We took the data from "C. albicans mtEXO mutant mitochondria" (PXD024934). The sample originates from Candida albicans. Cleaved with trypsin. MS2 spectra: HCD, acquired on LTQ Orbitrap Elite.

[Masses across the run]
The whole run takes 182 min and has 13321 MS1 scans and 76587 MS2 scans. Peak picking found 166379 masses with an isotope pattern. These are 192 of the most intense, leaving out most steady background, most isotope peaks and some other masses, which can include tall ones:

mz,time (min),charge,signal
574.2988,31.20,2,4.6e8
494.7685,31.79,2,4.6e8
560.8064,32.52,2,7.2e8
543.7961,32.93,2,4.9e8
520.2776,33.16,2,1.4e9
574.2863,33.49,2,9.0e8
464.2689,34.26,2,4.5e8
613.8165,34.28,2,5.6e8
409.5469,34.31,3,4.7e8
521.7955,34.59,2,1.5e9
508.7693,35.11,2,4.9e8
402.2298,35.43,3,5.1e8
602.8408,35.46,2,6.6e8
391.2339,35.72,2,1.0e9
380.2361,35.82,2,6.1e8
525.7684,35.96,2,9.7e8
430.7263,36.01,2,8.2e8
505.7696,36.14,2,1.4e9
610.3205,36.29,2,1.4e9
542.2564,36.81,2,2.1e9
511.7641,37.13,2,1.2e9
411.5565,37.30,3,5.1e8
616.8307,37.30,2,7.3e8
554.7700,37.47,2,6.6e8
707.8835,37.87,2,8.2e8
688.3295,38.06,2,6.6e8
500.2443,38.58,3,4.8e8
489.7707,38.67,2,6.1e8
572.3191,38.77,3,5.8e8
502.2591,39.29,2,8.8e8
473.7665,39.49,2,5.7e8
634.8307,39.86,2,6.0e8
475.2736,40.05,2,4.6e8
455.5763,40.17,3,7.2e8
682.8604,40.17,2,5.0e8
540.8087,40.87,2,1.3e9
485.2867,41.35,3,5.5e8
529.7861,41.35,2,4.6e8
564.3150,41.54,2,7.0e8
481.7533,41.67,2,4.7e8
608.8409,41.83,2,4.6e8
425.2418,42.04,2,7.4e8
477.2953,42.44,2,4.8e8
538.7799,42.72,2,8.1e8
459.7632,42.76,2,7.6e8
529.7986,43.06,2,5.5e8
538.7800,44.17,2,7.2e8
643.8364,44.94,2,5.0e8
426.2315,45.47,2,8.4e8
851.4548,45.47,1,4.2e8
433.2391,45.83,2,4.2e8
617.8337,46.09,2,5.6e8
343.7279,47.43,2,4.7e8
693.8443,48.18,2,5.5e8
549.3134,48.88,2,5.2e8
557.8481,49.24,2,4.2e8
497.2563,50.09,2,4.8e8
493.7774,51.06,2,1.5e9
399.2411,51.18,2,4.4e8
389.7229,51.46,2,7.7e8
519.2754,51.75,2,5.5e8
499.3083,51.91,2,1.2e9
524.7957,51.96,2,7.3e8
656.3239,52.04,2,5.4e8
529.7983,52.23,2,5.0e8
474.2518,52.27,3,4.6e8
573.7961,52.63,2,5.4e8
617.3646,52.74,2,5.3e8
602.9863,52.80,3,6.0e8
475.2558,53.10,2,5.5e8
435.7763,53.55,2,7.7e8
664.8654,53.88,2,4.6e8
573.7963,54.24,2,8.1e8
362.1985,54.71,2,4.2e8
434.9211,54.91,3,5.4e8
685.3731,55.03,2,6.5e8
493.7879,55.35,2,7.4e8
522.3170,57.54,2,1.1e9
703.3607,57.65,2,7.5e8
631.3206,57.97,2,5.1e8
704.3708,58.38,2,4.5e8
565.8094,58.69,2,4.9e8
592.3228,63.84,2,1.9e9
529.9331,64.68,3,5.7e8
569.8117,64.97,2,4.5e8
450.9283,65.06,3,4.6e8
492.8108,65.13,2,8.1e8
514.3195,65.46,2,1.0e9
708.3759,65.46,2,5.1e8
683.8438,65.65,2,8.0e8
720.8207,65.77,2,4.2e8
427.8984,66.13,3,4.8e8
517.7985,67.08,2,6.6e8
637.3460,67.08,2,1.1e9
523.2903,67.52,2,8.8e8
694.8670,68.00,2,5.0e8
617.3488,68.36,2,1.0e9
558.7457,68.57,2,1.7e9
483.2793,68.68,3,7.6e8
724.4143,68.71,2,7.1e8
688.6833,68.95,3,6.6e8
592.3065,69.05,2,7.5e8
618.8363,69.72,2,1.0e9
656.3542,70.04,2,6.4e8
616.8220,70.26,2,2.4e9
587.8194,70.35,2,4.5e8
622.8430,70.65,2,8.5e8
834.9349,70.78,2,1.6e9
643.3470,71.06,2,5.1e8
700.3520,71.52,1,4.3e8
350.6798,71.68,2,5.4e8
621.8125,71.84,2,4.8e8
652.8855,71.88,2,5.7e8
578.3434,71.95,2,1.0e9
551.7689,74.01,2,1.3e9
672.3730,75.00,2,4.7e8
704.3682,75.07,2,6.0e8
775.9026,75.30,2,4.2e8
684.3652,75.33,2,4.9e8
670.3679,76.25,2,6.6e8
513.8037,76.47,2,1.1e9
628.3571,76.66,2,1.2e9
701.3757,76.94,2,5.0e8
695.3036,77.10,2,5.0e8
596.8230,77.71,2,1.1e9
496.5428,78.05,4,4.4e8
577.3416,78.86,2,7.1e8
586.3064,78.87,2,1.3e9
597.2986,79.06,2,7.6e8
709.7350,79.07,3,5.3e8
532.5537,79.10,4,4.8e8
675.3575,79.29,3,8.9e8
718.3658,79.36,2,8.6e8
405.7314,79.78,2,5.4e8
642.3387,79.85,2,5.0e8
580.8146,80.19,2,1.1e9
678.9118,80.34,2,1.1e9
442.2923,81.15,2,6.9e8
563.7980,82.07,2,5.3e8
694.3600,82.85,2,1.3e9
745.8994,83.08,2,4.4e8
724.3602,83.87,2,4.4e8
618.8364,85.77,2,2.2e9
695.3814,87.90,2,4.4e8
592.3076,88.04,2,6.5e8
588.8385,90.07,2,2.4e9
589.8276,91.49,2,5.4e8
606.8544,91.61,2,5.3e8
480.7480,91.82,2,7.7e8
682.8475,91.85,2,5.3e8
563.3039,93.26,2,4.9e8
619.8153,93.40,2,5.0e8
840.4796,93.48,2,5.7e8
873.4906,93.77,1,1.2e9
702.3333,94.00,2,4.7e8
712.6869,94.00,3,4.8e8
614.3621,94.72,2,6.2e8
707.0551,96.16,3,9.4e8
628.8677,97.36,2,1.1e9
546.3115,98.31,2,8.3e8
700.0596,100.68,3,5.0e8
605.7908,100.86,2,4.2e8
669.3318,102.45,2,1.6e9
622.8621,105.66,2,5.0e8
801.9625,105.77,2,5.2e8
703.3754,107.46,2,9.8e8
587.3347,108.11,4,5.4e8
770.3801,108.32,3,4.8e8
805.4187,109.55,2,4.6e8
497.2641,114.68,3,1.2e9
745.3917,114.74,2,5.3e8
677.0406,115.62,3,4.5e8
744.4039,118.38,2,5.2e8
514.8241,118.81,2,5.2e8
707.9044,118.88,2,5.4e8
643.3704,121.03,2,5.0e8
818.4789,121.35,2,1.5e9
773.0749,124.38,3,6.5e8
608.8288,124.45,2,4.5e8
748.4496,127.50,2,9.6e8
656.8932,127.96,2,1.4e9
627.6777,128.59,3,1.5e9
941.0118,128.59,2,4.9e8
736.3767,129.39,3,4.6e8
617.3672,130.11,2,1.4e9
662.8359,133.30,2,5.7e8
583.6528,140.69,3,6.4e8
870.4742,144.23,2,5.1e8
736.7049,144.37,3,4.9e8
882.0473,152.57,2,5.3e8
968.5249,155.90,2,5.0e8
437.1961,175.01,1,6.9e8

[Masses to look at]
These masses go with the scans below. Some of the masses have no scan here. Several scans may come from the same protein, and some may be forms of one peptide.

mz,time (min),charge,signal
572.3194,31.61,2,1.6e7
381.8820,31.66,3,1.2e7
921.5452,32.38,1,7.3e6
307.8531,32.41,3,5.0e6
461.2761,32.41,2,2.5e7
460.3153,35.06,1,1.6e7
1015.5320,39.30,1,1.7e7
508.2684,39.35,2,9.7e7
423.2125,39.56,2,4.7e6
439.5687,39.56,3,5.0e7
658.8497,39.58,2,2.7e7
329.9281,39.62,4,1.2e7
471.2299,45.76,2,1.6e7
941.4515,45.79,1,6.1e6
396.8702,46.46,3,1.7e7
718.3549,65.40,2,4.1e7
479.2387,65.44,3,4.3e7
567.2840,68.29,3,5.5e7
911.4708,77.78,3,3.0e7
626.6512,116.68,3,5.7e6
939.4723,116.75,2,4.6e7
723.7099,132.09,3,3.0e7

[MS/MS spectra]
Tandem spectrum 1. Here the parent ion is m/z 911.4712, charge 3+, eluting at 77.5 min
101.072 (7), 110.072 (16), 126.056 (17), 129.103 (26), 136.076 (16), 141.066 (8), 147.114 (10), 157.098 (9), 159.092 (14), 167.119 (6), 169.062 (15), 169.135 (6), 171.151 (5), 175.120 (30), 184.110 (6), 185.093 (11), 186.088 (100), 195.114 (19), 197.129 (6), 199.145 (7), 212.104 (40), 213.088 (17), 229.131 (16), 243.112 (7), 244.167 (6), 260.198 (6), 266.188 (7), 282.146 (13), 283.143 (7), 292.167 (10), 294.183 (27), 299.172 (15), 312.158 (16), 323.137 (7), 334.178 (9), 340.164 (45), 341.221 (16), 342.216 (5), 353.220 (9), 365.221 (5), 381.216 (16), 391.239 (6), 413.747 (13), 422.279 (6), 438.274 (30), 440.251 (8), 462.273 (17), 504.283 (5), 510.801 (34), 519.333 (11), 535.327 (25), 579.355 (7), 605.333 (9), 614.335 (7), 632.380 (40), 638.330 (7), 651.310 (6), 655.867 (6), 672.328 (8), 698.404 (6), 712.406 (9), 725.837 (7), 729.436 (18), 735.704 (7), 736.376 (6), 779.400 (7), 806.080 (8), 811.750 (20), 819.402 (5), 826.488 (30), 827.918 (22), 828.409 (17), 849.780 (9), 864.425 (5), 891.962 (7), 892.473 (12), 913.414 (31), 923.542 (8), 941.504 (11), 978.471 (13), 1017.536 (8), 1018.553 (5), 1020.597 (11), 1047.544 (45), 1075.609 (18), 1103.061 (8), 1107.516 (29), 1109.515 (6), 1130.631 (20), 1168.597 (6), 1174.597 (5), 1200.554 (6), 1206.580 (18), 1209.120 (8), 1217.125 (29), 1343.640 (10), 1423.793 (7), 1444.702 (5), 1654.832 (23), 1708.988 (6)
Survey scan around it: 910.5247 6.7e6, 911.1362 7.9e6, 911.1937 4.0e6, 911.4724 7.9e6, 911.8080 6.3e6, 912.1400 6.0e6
Marked peaks: 175.12 [y1], 504.28 [y4], 605.33 [y5], 864.43 [y7], 978.47 [y8], 1107.52 [y9], 1206.58 [y10], 1343.64 [y11], 672.33 [y11^2], 1444.70 [y12], 779.40 [y13^2], 1654.83 [y14], 827.92 [y14^2], 891.96 [y15^2], 941.50 [y16^2], 1047.54 [y18^2], 1168.60 [y20^2], 1217.13 [y21^2], 811.75 [y21^3], 186.09 [b2], 299.17 [b3], 638.33 [b6], 819.40 [y14-NH3^2], 1103.06 [y19-NH3^2], 169.06 [b2-NH3], 282.15 [b3-NH3], 312.16 [int PDV], 340.16 [int PNQ], 440.25 [int PDVK], 651.31 [int PNQPDV], 101.07 [Imm-Q], 110.07 [Imm-H]
Peptide: ANLPNQPDVKPLTHVENMQTTIDR at M+1 99%
From: Eukaryotic mitochondrial regulator family protein (FOB64_005125, A0A8H6BVC1)

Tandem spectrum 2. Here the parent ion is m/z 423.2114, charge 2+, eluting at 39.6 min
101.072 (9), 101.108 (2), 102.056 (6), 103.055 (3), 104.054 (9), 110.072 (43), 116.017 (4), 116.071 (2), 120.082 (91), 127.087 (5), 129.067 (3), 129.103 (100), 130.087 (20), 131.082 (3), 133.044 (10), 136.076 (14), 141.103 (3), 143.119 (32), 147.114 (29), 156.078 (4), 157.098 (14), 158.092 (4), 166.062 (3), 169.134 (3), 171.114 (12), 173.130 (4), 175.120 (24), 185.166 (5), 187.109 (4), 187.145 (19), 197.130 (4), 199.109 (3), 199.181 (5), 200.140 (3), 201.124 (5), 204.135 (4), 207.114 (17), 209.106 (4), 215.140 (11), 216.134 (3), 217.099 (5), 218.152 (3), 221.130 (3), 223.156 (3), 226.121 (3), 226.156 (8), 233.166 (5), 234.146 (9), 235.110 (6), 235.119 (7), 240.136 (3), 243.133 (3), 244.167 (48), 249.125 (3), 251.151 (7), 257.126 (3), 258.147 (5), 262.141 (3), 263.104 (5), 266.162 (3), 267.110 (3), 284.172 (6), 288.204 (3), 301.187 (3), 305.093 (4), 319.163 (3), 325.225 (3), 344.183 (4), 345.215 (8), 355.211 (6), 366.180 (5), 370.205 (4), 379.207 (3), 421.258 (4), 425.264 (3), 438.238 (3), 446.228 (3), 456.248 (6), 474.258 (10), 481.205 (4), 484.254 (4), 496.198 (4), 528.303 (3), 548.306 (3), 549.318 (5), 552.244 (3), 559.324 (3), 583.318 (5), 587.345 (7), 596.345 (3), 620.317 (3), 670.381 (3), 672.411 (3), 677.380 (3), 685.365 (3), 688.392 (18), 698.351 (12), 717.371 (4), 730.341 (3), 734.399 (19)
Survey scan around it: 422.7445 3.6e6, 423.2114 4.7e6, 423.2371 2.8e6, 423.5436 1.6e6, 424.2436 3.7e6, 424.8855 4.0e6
Marked peaks: 147.11 [y1], 218.15 [y2], 355.21 [y3], 484.25 [y4], 583.32 [y5], 698.35 [y6], 263.10 [b2], 129.10 [y1-H2O], 130.09 [y1-NH3], 200.14 [y2-H2O], 201.12 [y2-NH3], 235.11 [a2], 366.18 [int VEH], 481.21 [int DVEH], 101.11 [Imm-K], 102.06 [Imm-E], 110.07 [Imm-H], 120.08 [Imm-F]
Peptide: FDVEHAK 95%
From: Eukaryotic mitochondrial regulator family protein (FOB64_005125, A0A8H6BVC1)

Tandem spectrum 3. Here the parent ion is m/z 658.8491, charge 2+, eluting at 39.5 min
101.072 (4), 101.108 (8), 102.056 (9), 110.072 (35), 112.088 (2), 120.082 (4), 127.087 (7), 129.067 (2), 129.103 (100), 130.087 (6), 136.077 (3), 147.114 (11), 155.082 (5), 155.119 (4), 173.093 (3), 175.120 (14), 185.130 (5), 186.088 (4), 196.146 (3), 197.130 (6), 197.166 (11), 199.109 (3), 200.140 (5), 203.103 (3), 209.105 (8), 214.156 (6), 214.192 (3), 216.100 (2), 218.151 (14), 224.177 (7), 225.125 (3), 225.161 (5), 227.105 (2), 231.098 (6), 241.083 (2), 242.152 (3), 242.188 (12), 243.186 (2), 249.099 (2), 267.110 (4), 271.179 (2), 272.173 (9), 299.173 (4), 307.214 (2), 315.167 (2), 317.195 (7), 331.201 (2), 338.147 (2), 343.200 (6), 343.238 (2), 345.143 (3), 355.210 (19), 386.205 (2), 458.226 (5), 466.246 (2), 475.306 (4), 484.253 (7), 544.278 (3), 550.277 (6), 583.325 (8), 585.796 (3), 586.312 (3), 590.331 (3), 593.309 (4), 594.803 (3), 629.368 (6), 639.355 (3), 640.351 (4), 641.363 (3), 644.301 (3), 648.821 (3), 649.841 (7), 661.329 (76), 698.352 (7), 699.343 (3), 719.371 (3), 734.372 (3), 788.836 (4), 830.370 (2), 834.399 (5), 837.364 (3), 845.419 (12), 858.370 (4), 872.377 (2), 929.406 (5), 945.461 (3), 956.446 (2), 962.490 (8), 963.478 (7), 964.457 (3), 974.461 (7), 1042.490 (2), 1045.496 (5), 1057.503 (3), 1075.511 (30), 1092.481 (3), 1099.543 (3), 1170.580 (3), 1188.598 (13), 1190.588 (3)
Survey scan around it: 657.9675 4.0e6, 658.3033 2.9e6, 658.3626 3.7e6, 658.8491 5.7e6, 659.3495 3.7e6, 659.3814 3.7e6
Against scan 2, this peptide measures about 471.28 Da heavier. The two peak together, so the shorter may have broken off the longer in the ion source. Shared peaks include scan 2's y1, y2, y3, y4, y5 and y6. Shifted by that mass: scan 2's b2 to 734.37 (b6 here).
Marked peaks: 147.11 [y1], 218.15 [y2], 355.21 [y3], 484.25 [y4], 583.33 [y5], 698.35 [y6], 845.42 [y7], 974.46 [y8], 1075.51 [y9], 1188.60 [y10], 594.80 [y10^2], 242.19 [b2], 343.24 [b3], 734.37 [b6], 962.49 [b8], 1099.54 [b9], 550.28 [b9^2], 1170.58 [b10], 585.80 [b10^2], 129.10 [y1-H2O], 130.09 [y1-NH3], 200.14 [y2-H2O], 466.25 [y4-H2O], 956.45 [y8-H2O], 1057.50 [y9-H2O], 224.18 [b2-H2O], 225.16 [b2-NH3], 945.46 [b8-NH3], 101.11 [a1], 214.19 [a2], 649.84 [precursor-H2O^2], 338.15 [int EHA], 102.06 [Imm-E], 110.07 [Imm-H], 120.08 [Imm-F]
Peptide: KLTEFDVEHAK 99%
From: Eukaryotic mitochondrial regulator family protein (FOB64_005125, A0A8H6BVC1)
Probable co-eluting peptide: QLGPPEEEEEDEDTKAR (3+, m/z 657.97): 175.12 [y1], 242.15 [b2], 299.17 [b3], 590.33 [y5], 719.37 [y6], 834.40 [y7], 1092.48 [y9]

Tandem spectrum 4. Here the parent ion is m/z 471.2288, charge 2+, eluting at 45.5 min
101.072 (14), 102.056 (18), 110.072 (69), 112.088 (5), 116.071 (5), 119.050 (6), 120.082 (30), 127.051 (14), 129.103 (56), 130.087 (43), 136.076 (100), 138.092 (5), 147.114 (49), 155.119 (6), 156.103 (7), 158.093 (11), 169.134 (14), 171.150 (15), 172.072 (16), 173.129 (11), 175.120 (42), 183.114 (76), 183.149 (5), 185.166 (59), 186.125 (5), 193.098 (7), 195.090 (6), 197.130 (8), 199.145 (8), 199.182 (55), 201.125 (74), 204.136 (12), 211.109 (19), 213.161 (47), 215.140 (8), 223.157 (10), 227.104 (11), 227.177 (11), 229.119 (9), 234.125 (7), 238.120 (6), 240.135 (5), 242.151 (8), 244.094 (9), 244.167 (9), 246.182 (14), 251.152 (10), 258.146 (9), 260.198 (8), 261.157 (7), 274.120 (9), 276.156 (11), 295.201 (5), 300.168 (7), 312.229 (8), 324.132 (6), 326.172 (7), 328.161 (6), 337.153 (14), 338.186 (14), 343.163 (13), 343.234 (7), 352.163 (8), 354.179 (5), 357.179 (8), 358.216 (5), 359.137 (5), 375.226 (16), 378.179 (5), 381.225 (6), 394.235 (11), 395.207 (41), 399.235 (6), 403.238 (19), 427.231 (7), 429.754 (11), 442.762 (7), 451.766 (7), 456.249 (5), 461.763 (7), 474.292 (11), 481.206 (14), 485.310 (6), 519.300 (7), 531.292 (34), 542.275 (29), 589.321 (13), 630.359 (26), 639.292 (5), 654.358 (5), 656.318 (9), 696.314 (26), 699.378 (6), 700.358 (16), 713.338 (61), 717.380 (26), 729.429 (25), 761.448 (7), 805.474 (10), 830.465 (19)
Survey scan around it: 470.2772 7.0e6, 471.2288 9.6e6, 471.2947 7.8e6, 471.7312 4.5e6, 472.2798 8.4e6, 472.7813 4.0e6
Marked peaks: 175.12 [y1], 338.19 [y2], 395.21 [y3], 542.28 [y4], 656.32 [y5], 713.34 [y6], 357.18 [y6^2], 229.12 [b2], 158.09 [y1-NH3], 378.18 [y3-NH3], 639.29 [y5-NH3], 696.31 [y6-NH3], 211.11 [b2-H2O], 102.06 [a1], 201.13 [a2], 258.15 [a3], 112.09 [Imm-R-NH3], 120.08 [Imm-F], 136.08 [Imm-Y]
Peptide: EVGNFGYR 99%
From: Eukaryotic mitochondrial regulator family protein (FOB64_005125, A0A8H6BVC1)

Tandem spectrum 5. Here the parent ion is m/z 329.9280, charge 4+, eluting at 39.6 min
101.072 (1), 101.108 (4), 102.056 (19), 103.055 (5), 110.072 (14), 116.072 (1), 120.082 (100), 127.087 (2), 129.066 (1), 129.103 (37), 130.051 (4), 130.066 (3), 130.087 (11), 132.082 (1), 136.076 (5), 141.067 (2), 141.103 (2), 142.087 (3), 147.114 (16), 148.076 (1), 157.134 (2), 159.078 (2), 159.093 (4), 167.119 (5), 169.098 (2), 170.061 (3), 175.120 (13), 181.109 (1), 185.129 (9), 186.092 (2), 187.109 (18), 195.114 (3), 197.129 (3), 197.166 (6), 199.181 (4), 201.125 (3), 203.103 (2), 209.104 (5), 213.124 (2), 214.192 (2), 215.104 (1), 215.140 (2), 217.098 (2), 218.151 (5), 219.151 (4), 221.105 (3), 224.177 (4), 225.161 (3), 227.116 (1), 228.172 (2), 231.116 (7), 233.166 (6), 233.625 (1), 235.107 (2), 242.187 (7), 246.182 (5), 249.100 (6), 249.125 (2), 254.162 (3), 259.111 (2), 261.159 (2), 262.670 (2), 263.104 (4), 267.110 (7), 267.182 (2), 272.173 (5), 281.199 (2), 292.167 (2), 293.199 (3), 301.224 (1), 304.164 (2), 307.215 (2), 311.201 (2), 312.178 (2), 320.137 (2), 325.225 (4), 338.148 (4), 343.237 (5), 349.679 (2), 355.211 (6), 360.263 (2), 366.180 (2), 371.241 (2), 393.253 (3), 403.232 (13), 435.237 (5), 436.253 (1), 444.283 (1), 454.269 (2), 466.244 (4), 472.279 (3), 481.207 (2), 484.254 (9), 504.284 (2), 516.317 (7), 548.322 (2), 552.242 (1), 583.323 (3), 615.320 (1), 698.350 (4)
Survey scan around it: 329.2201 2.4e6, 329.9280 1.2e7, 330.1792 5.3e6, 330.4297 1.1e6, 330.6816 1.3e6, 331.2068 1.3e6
Same neutral mass as scan 3, at another charge and at about the same time. Recurring here: that scan's b2, b3, y1, y2, y3, y4, y5 and y6.
Marked peaks: 147.11 [y1], 218.15 [y2], 355.21 [y3], 484.25 [y4], 583.32 [y5], 292.17 [y5^2], 195.11 [y5^3], 698.35 [y6], 349.68 [y6^2], 242.19 [b2], 343.24 [b3], 472.28 [b4], 129.10 [y1-H2O], 130.09 [y1-NH3], 201.13 [y2-NH3], 466.24 [y4-H2O], 233.63 [y4-H2O^2], 224.18 [b2-H2O], 225.16 [b2-NH3], 325.23 [b3-H2O], 454.27 [b4-H2O], 101.11 [a1], 214.19 [a2], 444.28 [a4], 181.11 [int HA-CO], 187.11 [int DV-CO], 197.13 [int LT-H2O], 209.10 [int HA], 215.10 [int DV], 215.14 [int LT], 235.11 [int FD-CO], 249.10 [int EH-H2O], 263.10 [int FD], 267.11 [int EH], 320.14 [int EHA-H2O], 338.15 [int EHA], 366.18 [int VEH], 481.21 [int DVEH], 102.06 [Imm-E], 110.07 [Imm-H], 120.08 [Imm-F]
Peptide: KLTEFDVEHAK 99%
From: Eukaryotic mitochondrial regulator family protein (FOB64_005125, A0A8H6BVC1)

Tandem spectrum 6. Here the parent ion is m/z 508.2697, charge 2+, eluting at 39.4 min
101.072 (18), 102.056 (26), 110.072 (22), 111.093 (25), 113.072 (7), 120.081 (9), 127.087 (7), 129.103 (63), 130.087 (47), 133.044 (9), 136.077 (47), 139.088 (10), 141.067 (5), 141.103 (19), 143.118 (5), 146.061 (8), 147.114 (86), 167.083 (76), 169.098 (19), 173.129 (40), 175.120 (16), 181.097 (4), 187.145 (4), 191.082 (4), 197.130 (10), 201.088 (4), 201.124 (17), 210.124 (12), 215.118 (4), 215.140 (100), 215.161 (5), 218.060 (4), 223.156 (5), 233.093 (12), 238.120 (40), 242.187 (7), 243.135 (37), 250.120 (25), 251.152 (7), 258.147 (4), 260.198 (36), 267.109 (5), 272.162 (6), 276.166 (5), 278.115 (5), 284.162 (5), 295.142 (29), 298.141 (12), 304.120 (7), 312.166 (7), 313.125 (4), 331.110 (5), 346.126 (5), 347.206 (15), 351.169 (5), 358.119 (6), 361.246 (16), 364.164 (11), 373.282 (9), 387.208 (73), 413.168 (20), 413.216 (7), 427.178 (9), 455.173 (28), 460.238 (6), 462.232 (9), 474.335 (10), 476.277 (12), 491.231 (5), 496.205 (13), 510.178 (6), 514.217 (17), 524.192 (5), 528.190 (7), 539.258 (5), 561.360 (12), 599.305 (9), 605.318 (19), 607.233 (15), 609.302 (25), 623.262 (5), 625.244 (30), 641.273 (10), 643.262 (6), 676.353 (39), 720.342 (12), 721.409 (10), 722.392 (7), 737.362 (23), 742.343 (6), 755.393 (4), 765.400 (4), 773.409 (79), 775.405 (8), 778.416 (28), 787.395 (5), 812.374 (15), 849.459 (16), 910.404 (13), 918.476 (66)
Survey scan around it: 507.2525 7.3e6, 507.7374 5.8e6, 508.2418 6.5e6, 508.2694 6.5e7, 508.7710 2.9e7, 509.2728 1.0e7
Marked peaks: 147.11 [y1], 260.20 [y2], 361.25 [y3], 476.28 [y4], 605.32 [y5], 676.35 [y6], 773.41 [y7], 387.21 [y7^2], 243.14 [b2], 129.10 [y1-H2O], 130.09 [y1-NH3], 242.19 [y2-H2O], 755.39 [y7-H2O], 215.14 [a2], 298.14 [int EPA], 346.13 [int EDT], 413.17 [int PAED], 514.22 [int PAEDT], 102.06 [Imm-E]
Peptide: LEPAEDTLK 99%
From: Eukaryotic mitochondrial regulator family protein (FOB64_005125, A0A8H6BVC1)

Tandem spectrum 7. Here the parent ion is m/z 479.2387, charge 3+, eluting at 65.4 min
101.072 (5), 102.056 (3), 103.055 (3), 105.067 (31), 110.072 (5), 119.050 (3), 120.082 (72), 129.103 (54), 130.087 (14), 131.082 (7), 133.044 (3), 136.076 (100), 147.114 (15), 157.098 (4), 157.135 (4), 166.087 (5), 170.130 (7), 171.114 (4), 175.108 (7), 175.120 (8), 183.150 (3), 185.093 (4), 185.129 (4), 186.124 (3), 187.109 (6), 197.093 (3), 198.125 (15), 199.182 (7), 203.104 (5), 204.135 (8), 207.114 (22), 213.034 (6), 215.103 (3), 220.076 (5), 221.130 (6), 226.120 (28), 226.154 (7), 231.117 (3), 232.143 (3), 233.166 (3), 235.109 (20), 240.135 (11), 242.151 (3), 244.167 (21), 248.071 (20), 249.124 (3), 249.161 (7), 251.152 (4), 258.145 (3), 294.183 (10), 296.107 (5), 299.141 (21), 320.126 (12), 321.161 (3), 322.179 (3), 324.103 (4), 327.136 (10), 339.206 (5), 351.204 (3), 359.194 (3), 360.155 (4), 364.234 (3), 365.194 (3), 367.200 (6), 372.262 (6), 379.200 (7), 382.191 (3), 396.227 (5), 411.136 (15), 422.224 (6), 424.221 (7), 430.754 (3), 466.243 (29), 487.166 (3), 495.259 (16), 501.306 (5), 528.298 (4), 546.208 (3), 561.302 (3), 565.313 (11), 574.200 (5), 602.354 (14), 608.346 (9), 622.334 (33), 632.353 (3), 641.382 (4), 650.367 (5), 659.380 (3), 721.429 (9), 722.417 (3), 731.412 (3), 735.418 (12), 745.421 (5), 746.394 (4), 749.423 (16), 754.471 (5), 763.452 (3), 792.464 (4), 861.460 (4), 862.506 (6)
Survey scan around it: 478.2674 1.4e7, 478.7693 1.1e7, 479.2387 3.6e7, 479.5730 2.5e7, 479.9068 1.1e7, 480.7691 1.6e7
Marked peaks: 147.11 [y1], 244.17 [y2], 372.26 [y3], 501.31 [y4], 602.35 [y5], 749.42 [y6], 862.51 [y7], 248.07 [b2], 411.14 [b3], 574.20 [b4], 129.10 [y1-H2O], 130.09 [y1-NH3], 226.15 [y2-H2O], 242.15 [y4-H2O^2], 731.41 [y6-H2O], 220.08 [a2], 546.21 [a4], 359.19 [int TEK], 487.17 [int C(cam)YY], 102.06 [Imm-E], 120.08 [Imm-F], 133.04 [Imm-C(cam)], 136.08 [Imm-Y]
Peptide: SC(cam)YYIFTEKPK 99%
From: Eukaryotic mitochondrial regulator family protein (FOB64_005125, A0A8H6BVC1)
Probable co-eluting peptide: YALIAGYGK (2+, m/z 478.27): 204.14 [y2], 235.11 [b2], 367.20 [y3], 424.22 [y4], 495.26 [y5], 608.35 [y6], 721.43 [y7], 792.46 [y8]

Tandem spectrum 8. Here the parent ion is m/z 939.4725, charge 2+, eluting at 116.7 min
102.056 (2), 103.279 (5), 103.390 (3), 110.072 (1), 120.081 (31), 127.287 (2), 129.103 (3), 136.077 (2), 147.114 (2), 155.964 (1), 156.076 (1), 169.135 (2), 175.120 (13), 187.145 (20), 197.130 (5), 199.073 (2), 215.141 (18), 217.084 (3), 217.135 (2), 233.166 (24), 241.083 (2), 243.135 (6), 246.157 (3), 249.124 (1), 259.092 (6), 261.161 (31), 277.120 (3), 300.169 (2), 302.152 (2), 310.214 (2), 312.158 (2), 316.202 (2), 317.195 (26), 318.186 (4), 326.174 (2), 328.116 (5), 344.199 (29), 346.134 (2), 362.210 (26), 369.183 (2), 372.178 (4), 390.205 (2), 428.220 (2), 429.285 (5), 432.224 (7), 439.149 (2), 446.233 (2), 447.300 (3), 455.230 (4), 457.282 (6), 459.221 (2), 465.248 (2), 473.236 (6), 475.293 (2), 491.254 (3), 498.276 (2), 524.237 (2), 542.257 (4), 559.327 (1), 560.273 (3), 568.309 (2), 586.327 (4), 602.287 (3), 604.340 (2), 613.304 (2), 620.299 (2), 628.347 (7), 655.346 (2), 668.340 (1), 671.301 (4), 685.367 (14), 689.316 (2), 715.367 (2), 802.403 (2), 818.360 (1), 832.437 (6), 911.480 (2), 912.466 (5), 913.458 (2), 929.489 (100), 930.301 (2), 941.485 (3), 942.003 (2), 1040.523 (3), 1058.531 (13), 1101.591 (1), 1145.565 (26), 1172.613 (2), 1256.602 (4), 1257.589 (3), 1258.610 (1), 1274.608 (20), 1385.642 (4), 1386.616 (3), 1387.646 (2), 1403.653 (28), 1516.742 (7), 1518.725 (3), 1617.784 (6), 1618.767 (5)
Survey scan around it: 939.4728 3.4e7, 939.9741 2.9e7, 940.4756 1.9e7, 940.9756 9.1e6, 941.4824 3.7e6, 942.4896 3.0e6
Marked peaks: 175.12 [y1], 246.16 [y2], 317.20 [y3], 432.22 [y4], 628.35 [y6], 685.37 [y7], 832.44 [y8], 929.49 [y9], 465.25 [y9^2], 1058.53 [y10], 1145.57 [y11], 1274.61 [y12], 1403.65 [y13], 1516.74 [y14], 1617.78 [y15], 261.16 [b2], 362.21 [b3], 475.29 [b4], 604.34 [b5], 300.17 [y3-NH3], 668.34 [y7-NH3], 911.48 [y9-H2O], 912.47 [y9-NH3], 1040.52 [y10-H2O], 1256.60 [y12-H2O], 1257.59 [y12-NH3], 1385.64 [y13-H2O], 1386.62 [y13-NH3], 344.20 [b3-H2O], 457.28 [b4-H2O], 586.33 [b5-H2O], 715.37 [b6-H2O], 802.40 [b7-H2O], 233.17 [a2], 447.30 [a4], 169.14 [int PV-CO], 187.15 [int LT-CO], 197.13 [int PV], 199.07 [int ES-H2O], 215.14 [int LT], 217.08 [int ES], 241.08 [int EE-H2O], 243.14 [int IE], 259.09 [int EE], 302.15 [int PFG], 312.16 [int PVD], 372.18 [int IEE], 498.28 [int PFGPV], 613.30 [int PFGPVD], 102.06 [Imm-E], 120.08 [Imm-F]
Peptide: FLTIEESEPFGPVDAAR 99%
From: Eukaryotic mitochondrial regulator family protein (FOB64_005125, A0A8H6BVC1)

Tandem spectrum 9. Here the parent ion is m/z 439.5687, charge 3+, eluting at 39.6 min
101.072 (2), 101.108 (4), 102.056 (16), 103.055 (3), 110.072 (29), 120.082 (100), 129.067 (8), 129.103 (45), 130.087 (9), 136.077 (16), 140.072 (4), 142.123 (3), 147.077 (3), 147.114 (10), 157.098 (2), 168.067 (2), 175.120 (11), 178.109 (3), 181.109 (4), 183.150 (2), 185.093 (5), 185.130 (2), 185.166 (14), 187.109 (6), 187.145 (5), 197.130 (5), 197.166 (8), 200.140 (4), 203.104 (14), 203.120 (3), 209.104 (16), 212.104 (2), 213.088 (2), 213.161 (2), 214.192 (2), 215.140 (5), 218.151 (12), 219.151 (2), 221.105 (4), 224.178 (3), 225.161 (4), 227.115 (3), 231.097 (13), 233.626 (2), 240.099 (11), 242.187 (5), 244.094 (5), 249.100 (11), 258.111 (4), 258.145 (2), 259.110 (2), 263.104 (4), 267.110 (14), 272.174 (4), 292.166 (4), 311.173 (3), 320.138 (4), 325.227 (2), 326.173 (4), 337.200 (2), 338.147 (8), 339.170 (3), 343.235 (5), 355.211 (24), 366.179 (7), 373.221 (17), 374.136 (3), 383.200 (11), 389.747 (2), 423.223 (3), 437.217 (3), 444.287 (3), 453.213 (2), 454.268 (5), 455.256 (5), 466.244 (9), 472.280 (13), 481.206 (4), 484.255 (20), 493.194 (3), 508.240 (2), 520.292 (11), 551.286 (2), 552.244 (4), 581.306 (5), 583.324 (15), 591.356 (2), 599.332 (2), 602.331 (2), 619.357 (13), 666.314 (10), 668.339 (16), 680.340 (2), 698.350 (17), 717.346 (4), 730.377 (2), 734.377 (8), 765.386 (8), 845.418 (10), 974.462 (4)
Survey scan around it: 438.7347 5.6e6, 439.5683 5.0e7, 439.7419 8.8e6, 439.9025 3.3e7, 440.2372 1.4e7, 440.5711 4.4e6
The same neutral mass as scan 3, at another charge and at about the same time. The peaks in common include scan 3's y1, y2, y3, y4, y5, y6, y7 and y8.
Marked peaks: 147.11 [y1], 218.15 [y2], 355.21 [y3], 178.11 [y3^2], 484.26 [y4], 583.32 [y5], 292.17 [y5^2], 698.35 [y6], 845.42 [y7], 974.46 [y8], 242.19 [b2], 343.24 [b3], 472.28 [b4], 734.38 [b6], 129.10 [y1-H2O], 130.09 [y1-NH3], 200.14 [y2-H2O], 337.20 [y3-H2O], 466.24 [y4-H2O], 233.63 [y4-H2O^2], 680.34 [y6-H2O], 224.18 [b2-H2O], 225.16 [b2-NH3], 325.23 [b3-H2O], 454.27 [b4-H2O], 455.26 [b4-NH3], 717.35 [b6-NH3], 101.11 [a1], 214.19 [a2], 444.29 [a4], 181.11 [int HA-CO], 187.15 [int LT-CO], 197.13 [int LT-H2O], 203.10 [int TE-CO], 209.10 [int HA], 213.09 [int TE-H2O], 215.14 [int LT], 231.10 [int TE], 249.10 [int EH-H2O], 263.10 [int FD], 267.11 [int EH], 320.14 [int EHA-H2O], 338.15 [int EHA], 366.18 [int VEH], 437.22 [int VEHA], 481.21 [int DVEH], 493.19 [int TEFD], 102.06 [Imm-E], 110.07 [Imm-H], 120.08 [Imm-F]
Peptide: KLTEFDVEHAK 99%
From: Eukaryotic mitochondrial regulator family protein (FOB64_005125, A0A8H6BVC1)

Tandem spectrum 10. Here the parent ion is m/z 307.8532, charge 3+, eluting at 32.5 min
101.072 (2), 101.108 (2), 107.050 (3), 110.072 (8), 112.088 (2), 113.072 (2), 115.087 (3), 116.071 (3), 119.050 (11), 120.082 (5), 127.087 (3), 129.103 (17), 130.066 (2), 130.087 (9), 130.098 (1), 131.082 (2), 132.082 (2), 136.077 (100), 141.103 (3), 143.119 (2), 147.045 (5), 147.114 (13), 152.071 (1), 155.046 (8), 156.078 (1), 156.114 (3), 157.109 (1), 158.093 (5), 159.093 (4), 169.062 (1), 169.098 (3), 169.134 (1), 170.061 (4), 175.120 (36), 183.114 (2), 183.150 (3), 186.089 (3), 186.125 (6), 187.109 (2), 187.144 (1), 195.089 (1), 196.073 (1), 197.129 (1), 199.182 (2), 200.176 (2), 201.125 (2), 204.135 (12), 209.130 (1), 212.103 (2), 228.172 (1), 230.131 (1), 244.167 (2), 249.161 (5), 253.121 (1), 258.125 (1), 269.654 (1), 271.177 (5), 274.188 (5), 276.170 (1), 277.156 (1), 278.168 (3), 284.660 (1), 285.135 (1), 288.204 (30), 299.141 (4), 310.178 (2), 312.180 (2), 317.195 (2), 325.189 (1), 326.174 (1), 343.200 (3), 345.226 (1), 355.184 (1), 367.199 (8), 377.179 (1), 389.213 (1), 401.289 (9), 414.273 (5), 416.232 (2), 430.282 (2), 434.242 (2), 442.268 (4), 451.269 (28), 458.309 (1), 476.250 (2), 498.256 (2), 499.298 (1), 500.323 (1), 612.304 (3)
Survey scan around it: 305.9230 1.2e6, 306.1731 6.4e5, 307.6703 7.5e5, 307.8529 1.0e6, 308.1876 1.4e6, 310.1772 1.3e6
Marked peaks: 147.11 [y1], 204.14 [y2], 367.20 [y3], 228.17 [b2], 343.20 [b3], 442.27 [b4], 129.10 [y1-H2O], 130.09 [y1-NH3], 186.13 [y2-H2O], 187.11 [y2-NH3], 325.19 [b3-H2O], 326.17 [b3-NH3], 101.11 [a1], 200.18 [a2], 414.27 [a4], 136.08 [Imm-Y]
Peptide: KVDVIYGK 99%
From: Eukaryotic mitochondrial regulator family protein (FOB64_005125, A0A8H6BVC1)

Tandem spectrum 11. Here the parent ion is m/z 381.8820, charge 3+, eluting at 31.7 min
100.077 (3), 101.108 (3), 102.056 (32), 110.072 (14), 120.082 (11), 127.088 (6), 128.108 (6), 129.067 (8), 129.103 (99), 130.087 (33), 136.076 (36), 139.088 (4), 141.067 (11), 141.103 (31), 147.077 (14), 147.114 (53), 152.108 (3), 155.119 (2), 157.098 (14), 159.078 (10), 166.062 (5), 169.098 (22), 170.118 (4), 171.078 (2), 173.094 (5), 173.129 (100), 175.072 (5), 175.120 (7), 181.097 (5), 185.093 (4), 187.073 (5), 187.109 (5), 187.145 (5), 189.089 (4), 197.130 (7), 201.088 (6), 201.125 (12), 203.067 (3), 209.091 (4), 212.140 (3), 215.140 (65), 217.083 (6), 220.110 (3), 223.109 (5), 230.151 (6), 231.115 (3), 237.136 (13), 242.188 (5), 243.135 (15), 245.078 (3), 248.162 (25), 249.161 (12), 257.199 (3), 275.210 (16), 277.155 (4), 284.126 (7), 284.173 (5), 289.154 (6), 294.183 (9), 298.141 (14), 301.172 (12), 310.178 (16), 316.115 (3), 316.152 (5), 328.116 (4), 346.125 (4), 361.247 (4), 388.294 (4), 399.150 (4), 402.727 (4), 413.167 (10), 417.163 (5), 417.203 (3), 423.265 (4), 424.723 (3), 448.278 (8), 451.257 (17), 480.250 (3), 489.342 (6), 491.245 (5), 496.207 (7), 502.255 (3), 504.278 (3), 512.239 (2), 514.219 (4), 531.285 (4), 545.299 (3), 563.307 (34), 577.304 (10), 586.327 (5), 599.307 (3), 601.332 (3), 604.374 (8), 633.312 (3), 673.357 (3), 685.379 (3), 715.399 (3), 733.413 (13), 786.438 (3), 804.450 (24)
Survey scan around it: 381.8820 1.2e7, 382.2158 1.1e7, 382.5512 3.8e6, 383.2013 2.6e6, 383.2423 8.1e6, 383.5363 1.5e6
Relative to scan 6, this peptide measures about 128.10 Da heavier. The peaks in common include that scan's b2 and y1. Moved by the same mass: scan 6's y2 to 388.29 (y3 here), y3 to 489.34 (y4 here), y4 to 604.37 (y5 here), y5 to 733.41 (y6 here), y6 to 804.45 (y7 here).
Marked peaks: 147.11 [y1], 275.21 [y2], 388.29 [y3], 489.34 [y4], 604.37 [y5], 733.41 [y6], 804.45 [y7], 402.73 [y7^2], 451.26 [y8^2], 301.17 [y8^3], 243.14 [b2], 129.10 [y1-H2O], 130.09 [y1-NH3], 257.20 [y2-H2O], 715.40 [y6-H2O], 786.44 [y7-H2O], 215.14 [a2], 298.14 [int EPA], 316.12 [int AED], 328.12 [int EDT-H2O], 346.13 [int EDT], 413.17 [int PAED], 417.16 [int AEDT], 514.22 [int PAEDT], 101.11 [Imm-K], 102.06 [Imm-E]
Peptide: LEPAEDTLKK 99%
From: Eukaryotic mitochondrial regulator family protein (FOB64_005125, A0A8H6BVC1)

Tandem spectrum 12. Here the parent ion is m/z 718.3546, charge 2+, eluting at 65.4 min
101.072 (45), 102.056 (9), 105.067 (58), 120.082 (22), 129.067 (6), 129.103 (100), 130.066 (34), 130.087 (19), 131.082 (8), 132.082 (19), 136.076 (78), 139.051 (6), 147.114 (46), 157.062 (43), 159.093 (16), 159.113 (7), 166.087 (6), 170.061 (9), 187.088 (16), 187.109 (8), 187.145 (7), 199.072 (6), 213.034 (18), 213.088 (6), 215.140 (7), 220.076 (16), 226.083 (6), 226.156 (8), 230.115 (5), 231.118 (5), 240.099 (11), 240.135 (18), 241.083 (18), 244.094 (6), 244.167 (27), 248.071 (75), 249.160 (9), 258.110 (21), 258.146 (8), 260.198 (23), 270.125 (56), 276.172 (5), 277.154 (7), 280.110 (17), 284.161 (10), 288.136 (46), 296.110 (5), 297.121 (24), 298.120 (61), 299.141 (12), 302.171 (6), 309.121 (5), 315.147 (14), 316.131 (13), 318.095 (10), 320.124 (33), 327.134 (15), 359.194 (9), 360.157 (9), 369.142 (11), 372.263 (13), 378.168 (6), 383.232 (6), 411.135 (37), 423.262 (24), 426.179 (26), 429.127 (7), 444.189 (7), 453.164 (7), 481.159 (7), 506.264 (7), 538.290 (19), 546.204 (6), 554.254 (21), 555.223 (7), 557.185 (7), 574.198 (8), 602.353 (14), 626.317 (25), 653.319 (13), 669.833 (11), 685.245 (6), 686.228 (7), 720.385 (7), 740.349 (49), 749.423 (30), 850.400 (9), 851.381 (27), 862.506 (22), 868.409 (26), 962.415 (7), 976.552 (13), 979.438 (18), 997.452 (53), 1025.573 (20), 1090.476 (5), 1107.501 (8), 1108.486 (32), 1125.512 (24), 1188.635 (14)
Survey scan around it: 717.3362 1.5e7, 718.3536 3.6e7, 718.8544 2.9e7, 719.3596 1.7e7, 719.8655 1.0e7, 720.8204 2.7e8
Same neutral mass as scan 7, at another charge and at about the same time. Shared peaks include that scan's b3, b4, y1, y2, y3, y5, y6 and y7.
Marked peaks: 147.11 [y1], 244.17 [y2], 372.26 [y3], 602.35 [y5], 749.42 [y6], 862.51 [y7], 1025.57 [y8], 1188.64 [y9], 248.07 [b2], 411.14 [b3], 574.20 [b4], 129.10 [y1-H2O], 130.09 [y1-NH3], 226.16 [y2-H2O], 220.08 [a2], 546.20 [a4], 359.19 [int TEK], 360.16 [int FTE-H2O], 378.17 [int FTE], 506.26 [int FTEK], 102.06 [Imm-E], 120.08 [Imm-F], 136.08 [Imm-Y]
Peptide: SC(cam)YYIFTEKPK 99%
From: Eukaryotic mitochondrial regulator family protein (FOB64_005125, A0A8H6BVC1)

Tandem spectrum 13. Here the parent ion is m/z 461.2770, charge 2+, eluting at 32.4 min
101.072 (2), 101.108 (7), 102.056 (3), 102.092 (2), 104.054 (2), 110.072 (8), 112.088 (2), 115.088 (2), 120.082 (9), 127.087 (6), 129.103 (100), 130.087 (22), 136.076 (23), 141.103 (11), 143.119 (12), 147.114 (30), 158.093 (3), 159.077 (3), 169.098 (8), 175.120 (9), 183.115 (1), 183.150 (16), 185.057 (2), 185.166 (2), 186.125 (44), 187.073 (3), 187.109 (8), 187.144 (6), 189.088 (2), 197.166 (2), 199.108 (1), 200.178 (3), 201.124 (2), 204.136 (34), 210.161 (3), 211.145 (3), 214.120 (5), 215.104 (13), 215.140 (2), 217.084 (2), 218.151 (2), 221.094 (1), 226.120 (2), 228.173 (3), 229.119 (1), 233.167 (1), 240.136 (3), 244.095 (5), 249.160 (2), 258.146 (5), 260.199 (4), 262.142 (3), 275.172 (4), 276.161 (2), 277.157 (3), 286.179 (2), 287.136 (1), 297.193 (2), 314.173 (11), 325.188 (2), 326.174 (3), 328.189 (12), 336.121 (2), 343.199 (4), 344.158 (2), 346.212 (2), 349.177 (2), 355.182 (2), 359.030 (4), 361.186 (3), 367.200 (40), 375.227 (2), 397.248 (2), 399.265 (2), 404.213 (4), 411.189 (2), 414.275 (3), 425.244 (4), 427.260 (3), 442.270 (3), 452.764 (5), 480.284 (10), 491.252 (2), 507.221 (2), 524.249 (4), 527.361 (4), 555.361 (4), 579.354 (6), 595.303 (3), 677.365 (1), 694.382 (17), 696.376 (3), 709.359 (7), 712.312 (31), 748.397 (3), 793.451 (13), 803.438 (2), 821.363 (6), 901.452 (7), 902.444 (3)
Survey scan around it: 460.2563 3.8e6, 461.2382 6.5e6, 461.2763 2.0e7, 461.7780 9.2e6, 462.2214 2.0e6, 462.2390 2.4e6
The same neutral mass as scan 10, at another charge and at about the same time. Recurring here: scan 10's b2, b3, b4, y1, y2 and y3.
Marked peaks: 147.11 [y1], 204.14 [y2], 367.20 [y3], 480.28 [y4], 579.35 [y5], 694.38 [y6], 793.45 [y7], 228.17 [b2], 343.20 [b3], 442.27 [b4], 129.10 [y1-H2O], 130.09 [y1-NH3], 186.13 [y2-H2O], 187.11 [y2-NH3], 210.16 [b2-H2O], 211.15 [b2-NH3], 325.19 [b3-H2O], 326.17 [b3-NH3], 425.24 [b4-NH3], 101.11 [a1], 200.18 [a2], 414.28 [a4], 452.76 [precursor-NH3^2], 314.17 [int VDV], 328.19 [int DVI], 427.26 [int VDVI], 491.25 [int DVIY], 136.08 [Imm-Y]
Peptide: KVDVIYGK 99%
From: Eukaryotic mitochondrial regulator family protein (FOB64_005125, A0A8H6BVC1)

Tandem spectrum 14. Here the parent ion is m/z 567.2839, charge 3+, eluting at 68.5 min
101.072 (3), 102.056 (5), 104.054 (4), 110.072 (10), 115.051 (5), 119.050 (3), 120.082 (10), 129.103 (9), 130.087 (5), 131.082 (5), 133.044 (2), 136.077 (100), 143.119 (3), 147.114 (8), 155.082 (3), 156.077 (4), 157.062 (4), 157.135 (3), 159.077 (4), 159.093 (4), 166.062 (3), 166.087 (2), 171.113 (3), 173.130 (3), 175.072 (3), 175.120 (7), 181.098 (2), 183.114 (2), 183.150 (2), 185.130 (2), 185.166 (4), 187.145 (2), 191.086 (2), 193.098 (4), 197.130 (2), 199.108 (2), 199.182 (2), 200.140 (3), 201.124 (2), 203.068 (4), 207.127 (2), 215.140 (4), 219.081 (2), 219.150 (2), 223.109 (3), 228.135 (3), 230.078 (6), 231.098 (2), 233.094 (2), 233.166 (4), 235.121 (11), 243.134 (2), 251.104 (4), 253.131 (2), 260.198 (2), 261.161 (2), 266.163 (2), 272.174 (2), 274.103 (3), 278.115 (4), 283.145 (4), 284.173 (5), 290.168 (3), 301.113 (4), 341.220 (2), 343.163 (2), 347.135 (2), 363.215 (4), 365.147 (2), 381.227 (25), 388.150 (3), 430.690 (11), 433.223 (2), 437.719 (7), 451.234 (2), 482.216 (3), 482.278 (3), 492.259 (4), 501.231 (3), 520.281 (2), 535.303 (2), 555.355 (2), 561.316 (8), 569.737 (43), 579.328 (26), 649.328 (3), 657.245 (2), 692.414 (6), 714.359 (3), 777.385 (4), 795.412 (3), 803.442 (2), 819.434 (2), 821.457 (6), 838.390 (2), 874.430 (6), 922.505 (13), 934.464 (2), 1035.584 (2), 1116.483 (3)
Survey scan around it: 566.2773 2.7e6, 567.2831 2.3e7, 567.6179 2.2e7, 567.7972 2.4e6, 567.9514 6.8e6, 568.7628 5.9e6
Marked peaks: 147.11 [y1], 284.17 [y2], 381.23 [y3], 482.28 [y4], 579.33 [y5], 290.17 [y5^2], 692.41 [y6], 821.46 [y7], 922.51 [y8], 1035.58 [y9], 115.05 [b2], 278.12 [b3], 365.15 [b4], 129.10 [y1-H2O], 130.09 [y1-NH3], 266.16 [y2-H2O], 363.22 [y3-H2O], 561.32 [y5-H2O], 803.44 [y7-H2O], 347.14 [b4-H2O], 131.08 [int SA-CO], 159.08 [int SA], 171.11 [int PT-CO], 181.10 [int PT-H2O], 187.15 [int LT-CO], 197.13 [int LT-H2O], 199.11 [int PT], 200.14 [int NL-CO], 207.13 [int PH-CO], 215.14 [int LT], 223.11 [int YS-CO], 228.14 [int NL], 230.08 [int DN], 231.10 [int TE], 233.09 [int YS-H2O], 235.12 [int PH], 243.13 [int EI], 251.10 [int YS], 274.10 [int SAD], 301.11 [int ADN], 343.16 [int DNL], 388.15 [int SADN], 433.22 [int PTPH], 102.06 [Imm-E], 110.07 [Imm-H], 136.08 [Imm-Y]
Peptide: GGYSADNLTEIPTPHK 99%
From: Eukaryotic mitochondrial regulator family protein (FOB64_005125, A0A8H6BVC1)

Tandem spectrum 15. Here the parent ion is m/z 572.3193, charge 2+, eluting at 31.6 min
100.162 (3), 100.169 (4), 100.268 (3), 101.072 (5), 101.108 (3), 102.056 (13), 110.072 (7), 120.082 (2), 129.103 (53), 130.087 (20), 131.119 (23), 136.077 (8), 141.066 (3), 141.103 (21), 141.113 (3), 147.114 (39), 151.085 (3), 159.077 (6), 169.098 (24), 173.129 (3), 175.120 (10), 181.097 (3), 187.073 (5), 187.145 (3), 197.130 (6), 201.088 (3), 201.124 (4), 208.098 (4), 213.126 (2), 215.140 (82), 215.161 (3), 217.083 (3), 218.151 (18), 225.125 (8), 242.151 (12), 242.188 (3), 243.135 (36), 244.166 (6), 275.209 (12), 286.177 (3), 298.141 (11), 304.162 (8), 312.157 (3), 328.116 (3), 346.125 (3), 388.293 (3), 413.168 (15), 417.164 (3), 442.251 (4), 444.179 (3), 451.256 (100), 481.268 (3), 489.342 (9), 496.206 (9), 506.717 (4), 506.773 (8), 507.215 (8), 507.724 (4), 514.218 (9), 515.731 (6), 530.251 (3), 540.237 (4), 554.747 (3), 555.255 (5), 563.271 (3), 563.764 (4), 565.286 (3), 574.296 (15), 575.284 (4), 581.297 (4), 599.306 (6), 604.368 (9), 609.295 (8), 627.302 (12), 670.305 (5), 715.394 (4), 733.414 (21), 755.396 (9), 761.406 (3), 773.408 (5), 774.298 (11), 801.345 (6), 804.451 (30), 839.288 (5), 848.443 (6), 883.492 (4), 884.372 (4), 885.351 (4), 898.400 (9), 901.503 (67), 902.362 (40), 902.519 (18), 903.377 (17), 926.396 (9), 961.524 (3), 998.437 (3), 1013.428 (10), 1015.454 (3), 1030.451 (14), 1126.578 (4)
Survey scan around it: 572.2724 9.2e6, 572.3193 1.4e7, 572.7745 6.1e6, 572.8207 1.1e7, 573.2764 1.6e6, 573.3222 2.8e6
Same neutral mass as scan 11, at another charge and at about the same time. Recurring here: scan 11's y1, y2, y3, y4, y5, y6, y7 and y8^2.
Marked peaks: 147.11 [y1], 275.21 [y2], 388.29 [y3], 489.34 [y4], 604.37 [y5], 733.41 [y6], 804.45 [y7], 901.50 [y8], 451.26 [y8^2], 243.14 [b2], 129.10 [y1-H2O], 130.09 [y1-NH3], 883.49 [y8-H2O], 442.25 [y8-H2O^2], 506.77 [y9-H2O^2], 225.13 [b2-H2O], 215.14 [a2], 141.10 [int PA-CO], 169.10 [int PA], 201.09 [int AE], 217.08 [int DT], 242.19 [int LK], 298.14 [int EPA], 328.12 [int EDT-H2O], 346.13 [int EDT], 413.17 [int PAED], 417.16 [int AEDT], 514.22 [int PAEDT], 627.30 [int PAEDTL], 101.11 [Imm-K], 102.06 [Imm-E]
Peptide: LEPAEDTLKK 99%
From: Eukaryotic mitochondrial regulator family protein (FOB64_005125, A0A8H6BVC1)

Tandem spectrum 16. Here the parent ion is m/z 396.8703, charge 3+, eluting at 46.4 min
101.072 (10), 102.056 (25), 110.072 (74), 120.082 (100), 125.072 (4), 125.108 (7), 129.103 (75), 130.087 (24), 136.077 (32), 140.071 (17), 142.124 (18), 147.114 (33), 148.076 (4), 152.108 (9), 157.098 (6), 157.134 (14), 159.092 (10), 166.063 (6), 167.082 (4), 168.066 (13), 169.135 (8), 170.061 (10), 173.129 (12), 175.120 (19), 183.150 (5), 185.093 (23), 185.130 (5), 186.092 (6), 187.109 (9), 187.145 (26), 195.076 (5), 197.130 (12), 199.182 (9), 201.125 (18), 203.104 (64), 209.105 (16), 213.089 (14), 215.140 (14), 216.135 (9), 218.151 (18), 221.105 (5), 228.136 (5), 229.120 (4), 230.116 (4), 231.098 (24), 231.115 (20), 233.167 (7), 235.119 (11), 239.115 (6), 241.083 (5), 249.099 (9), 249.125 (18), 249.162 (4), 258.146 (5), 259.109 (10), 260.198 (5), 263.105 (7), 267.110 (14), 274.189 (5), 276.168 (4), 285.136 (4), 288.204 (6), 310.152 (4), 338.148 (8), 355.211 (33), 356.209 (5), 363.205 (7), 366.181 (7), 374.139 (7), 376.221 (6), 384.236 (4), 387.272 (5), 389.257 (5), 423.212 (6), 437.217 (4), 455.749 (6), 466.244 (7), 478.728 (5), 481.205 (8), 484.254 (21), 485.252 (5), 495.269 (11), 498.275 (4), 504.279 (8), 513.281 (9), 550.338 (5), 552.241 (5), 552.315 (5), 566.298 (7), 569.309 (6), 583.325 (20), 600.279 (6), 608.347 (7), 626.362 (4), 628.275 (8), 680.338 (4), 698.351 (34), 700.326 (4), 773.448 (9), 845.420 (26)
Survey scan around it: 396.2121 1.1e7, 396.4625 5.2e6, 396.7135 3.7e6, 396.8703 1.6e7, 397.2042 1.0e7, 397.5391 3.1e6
Compared with scan 5, the neutral mass is about 128.09 Da lighter. Recurring here: scan 5's y1, y2, y3, y4, y5 and y6. Shifted by that mass: scan 5's b3 to 215.14 (b2 here).
Marked peaks: 147.11 [y1], 218.15 [y2], 355.21 [y3], 484.25 [y4], 583.33 [y5], 698.35 [y6], 845.42 [y7], 423.21 [y7^2], 215.14 [b2], 129.10 [y1-H2O], 130.09 [y1-NH3], 201.13 [y2-NH3], 466.24 [y4-H2O], 566.30 [y5-NH3], 680.34 [y6-H2O], 478.73 [y8-H2O^2], 197.13 [b2-H2O], 187.15 [a2], 338.15 [int EHA], 366.18 [int VEH], 437.22 [int VEHA], 481.21 [int DVEH], 102.06 [Imm-E], 110.07 [Imm-H], 120.08 [Imm-F]
Peptide: LTEFDVEHAK 99%
From: Eukaryotic mitochondrial regulator family protein (FOB64_005125, A0A8H6BVC1)

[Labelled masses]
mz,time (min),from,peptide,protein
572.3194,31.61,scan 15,LEPAEDTLKK,Eukaryotic mitochondrial regulator family protein (A0A8H6BVC1)
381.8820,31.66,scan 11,LEPAEDTLKK,Eukaryotic mitochondrial regulator family protein (A0A8H6BVC1)
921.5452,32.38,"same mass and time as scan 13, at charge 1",KVDVIYGK,Eukaryotic mitochondrial regulator family protein (A0A8H6BVC1)
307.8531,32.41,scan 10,KVDVIYGK,Eukaryotic mitochondrial regulator family protein (A0A8H6BVC1)
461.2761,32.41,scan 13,KVDVIYGK,Eukaryotic mitochondrial regulator family protein (A0A8H6BVC1)
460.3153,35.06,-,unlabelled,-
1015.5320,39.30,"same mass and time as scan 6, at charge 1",LEPAEDTLK,Eukaryotic mitochondrial regulator family protein (A0A8H6BVC1)
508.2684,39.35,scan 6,LEPAEDTLK,Eukaryotic mitochondrial regulator family protein (A0A8H6BVC1)
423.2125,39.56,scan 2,FDVEHAK,Eukaryotic mitochondrial regulator family protein (A0A8H6BVC1)
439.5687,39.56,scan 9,KLTEFDVEHAK,Eukaryotic mitochondrial regulator family protein (A0A8H6BVC1)
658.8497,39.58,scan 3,KLTEFDVEHAK,Eukaryotic mitochondrial regulator family protein (A0A8H6BVC1)
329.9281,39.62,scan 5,KLTEFDVEHAK,Eukaryotic mitochondrial regulator family protein (A0A8H6BVC1)
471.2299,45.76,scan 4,EVGNFGYR,Eukaryotic mitochondrial regulator family protein (A0A8H6BVC1)
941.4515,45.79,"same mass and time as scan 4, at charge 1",EVGNFGYR,Eukaryotic mitochondrial regulator family protein (A0A8H6BVC1)
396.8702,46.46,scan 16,LTEFDVEHAK,Eukaryotic mitochondrial regulator family protein (A0A8H6BVC1)
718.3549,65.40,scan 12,SC(cam)YYIFTEKPK,Eukaryotic mitochondrial regulator family protein (A0A8H6BVC1)
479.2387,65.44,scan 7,SC(cam)YYIFTEKPK,Eukaryotic mitochondrial regulator family protein (A0A8H6BVC1)
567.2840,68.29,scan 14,GGYSADNLTEIPTPHK,Eukaryotic mitochondrial regulator family protein (A0A8H6BVC1)
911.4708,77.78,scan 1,ANLPNQPDVKPLTHVENMQTTIDR at M+1,Eukaryotic mitochondrial regulator family protein (A0A8H6BVC1)
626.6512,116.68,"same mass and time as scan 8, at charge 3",FLTIEESEPFGPVDAAR,Eukaryotic mitochondrial regulator family protein (A0A8H6BVC1)
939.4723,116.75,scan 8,FLTIEESEPFGPVDAAR,Eukaryotic mitochondrial regulator family protein (A0A8H6BVC1)
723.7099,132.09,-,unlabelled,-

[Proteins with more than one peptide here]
- Scans 1, 2, 3, 4, 5, 6, 7, 8, 9, 10, 11, 12, 13, 14, 15 and 16: 11 peptides of Eukaryotic mitochondrial regulator family protein (FOB64_005125, A0A8H6BVC1). These scans cover residues 186-201, 207-223, 227-246, 256-263, 278-285, 350-360 and 443-466 of its 533 residues.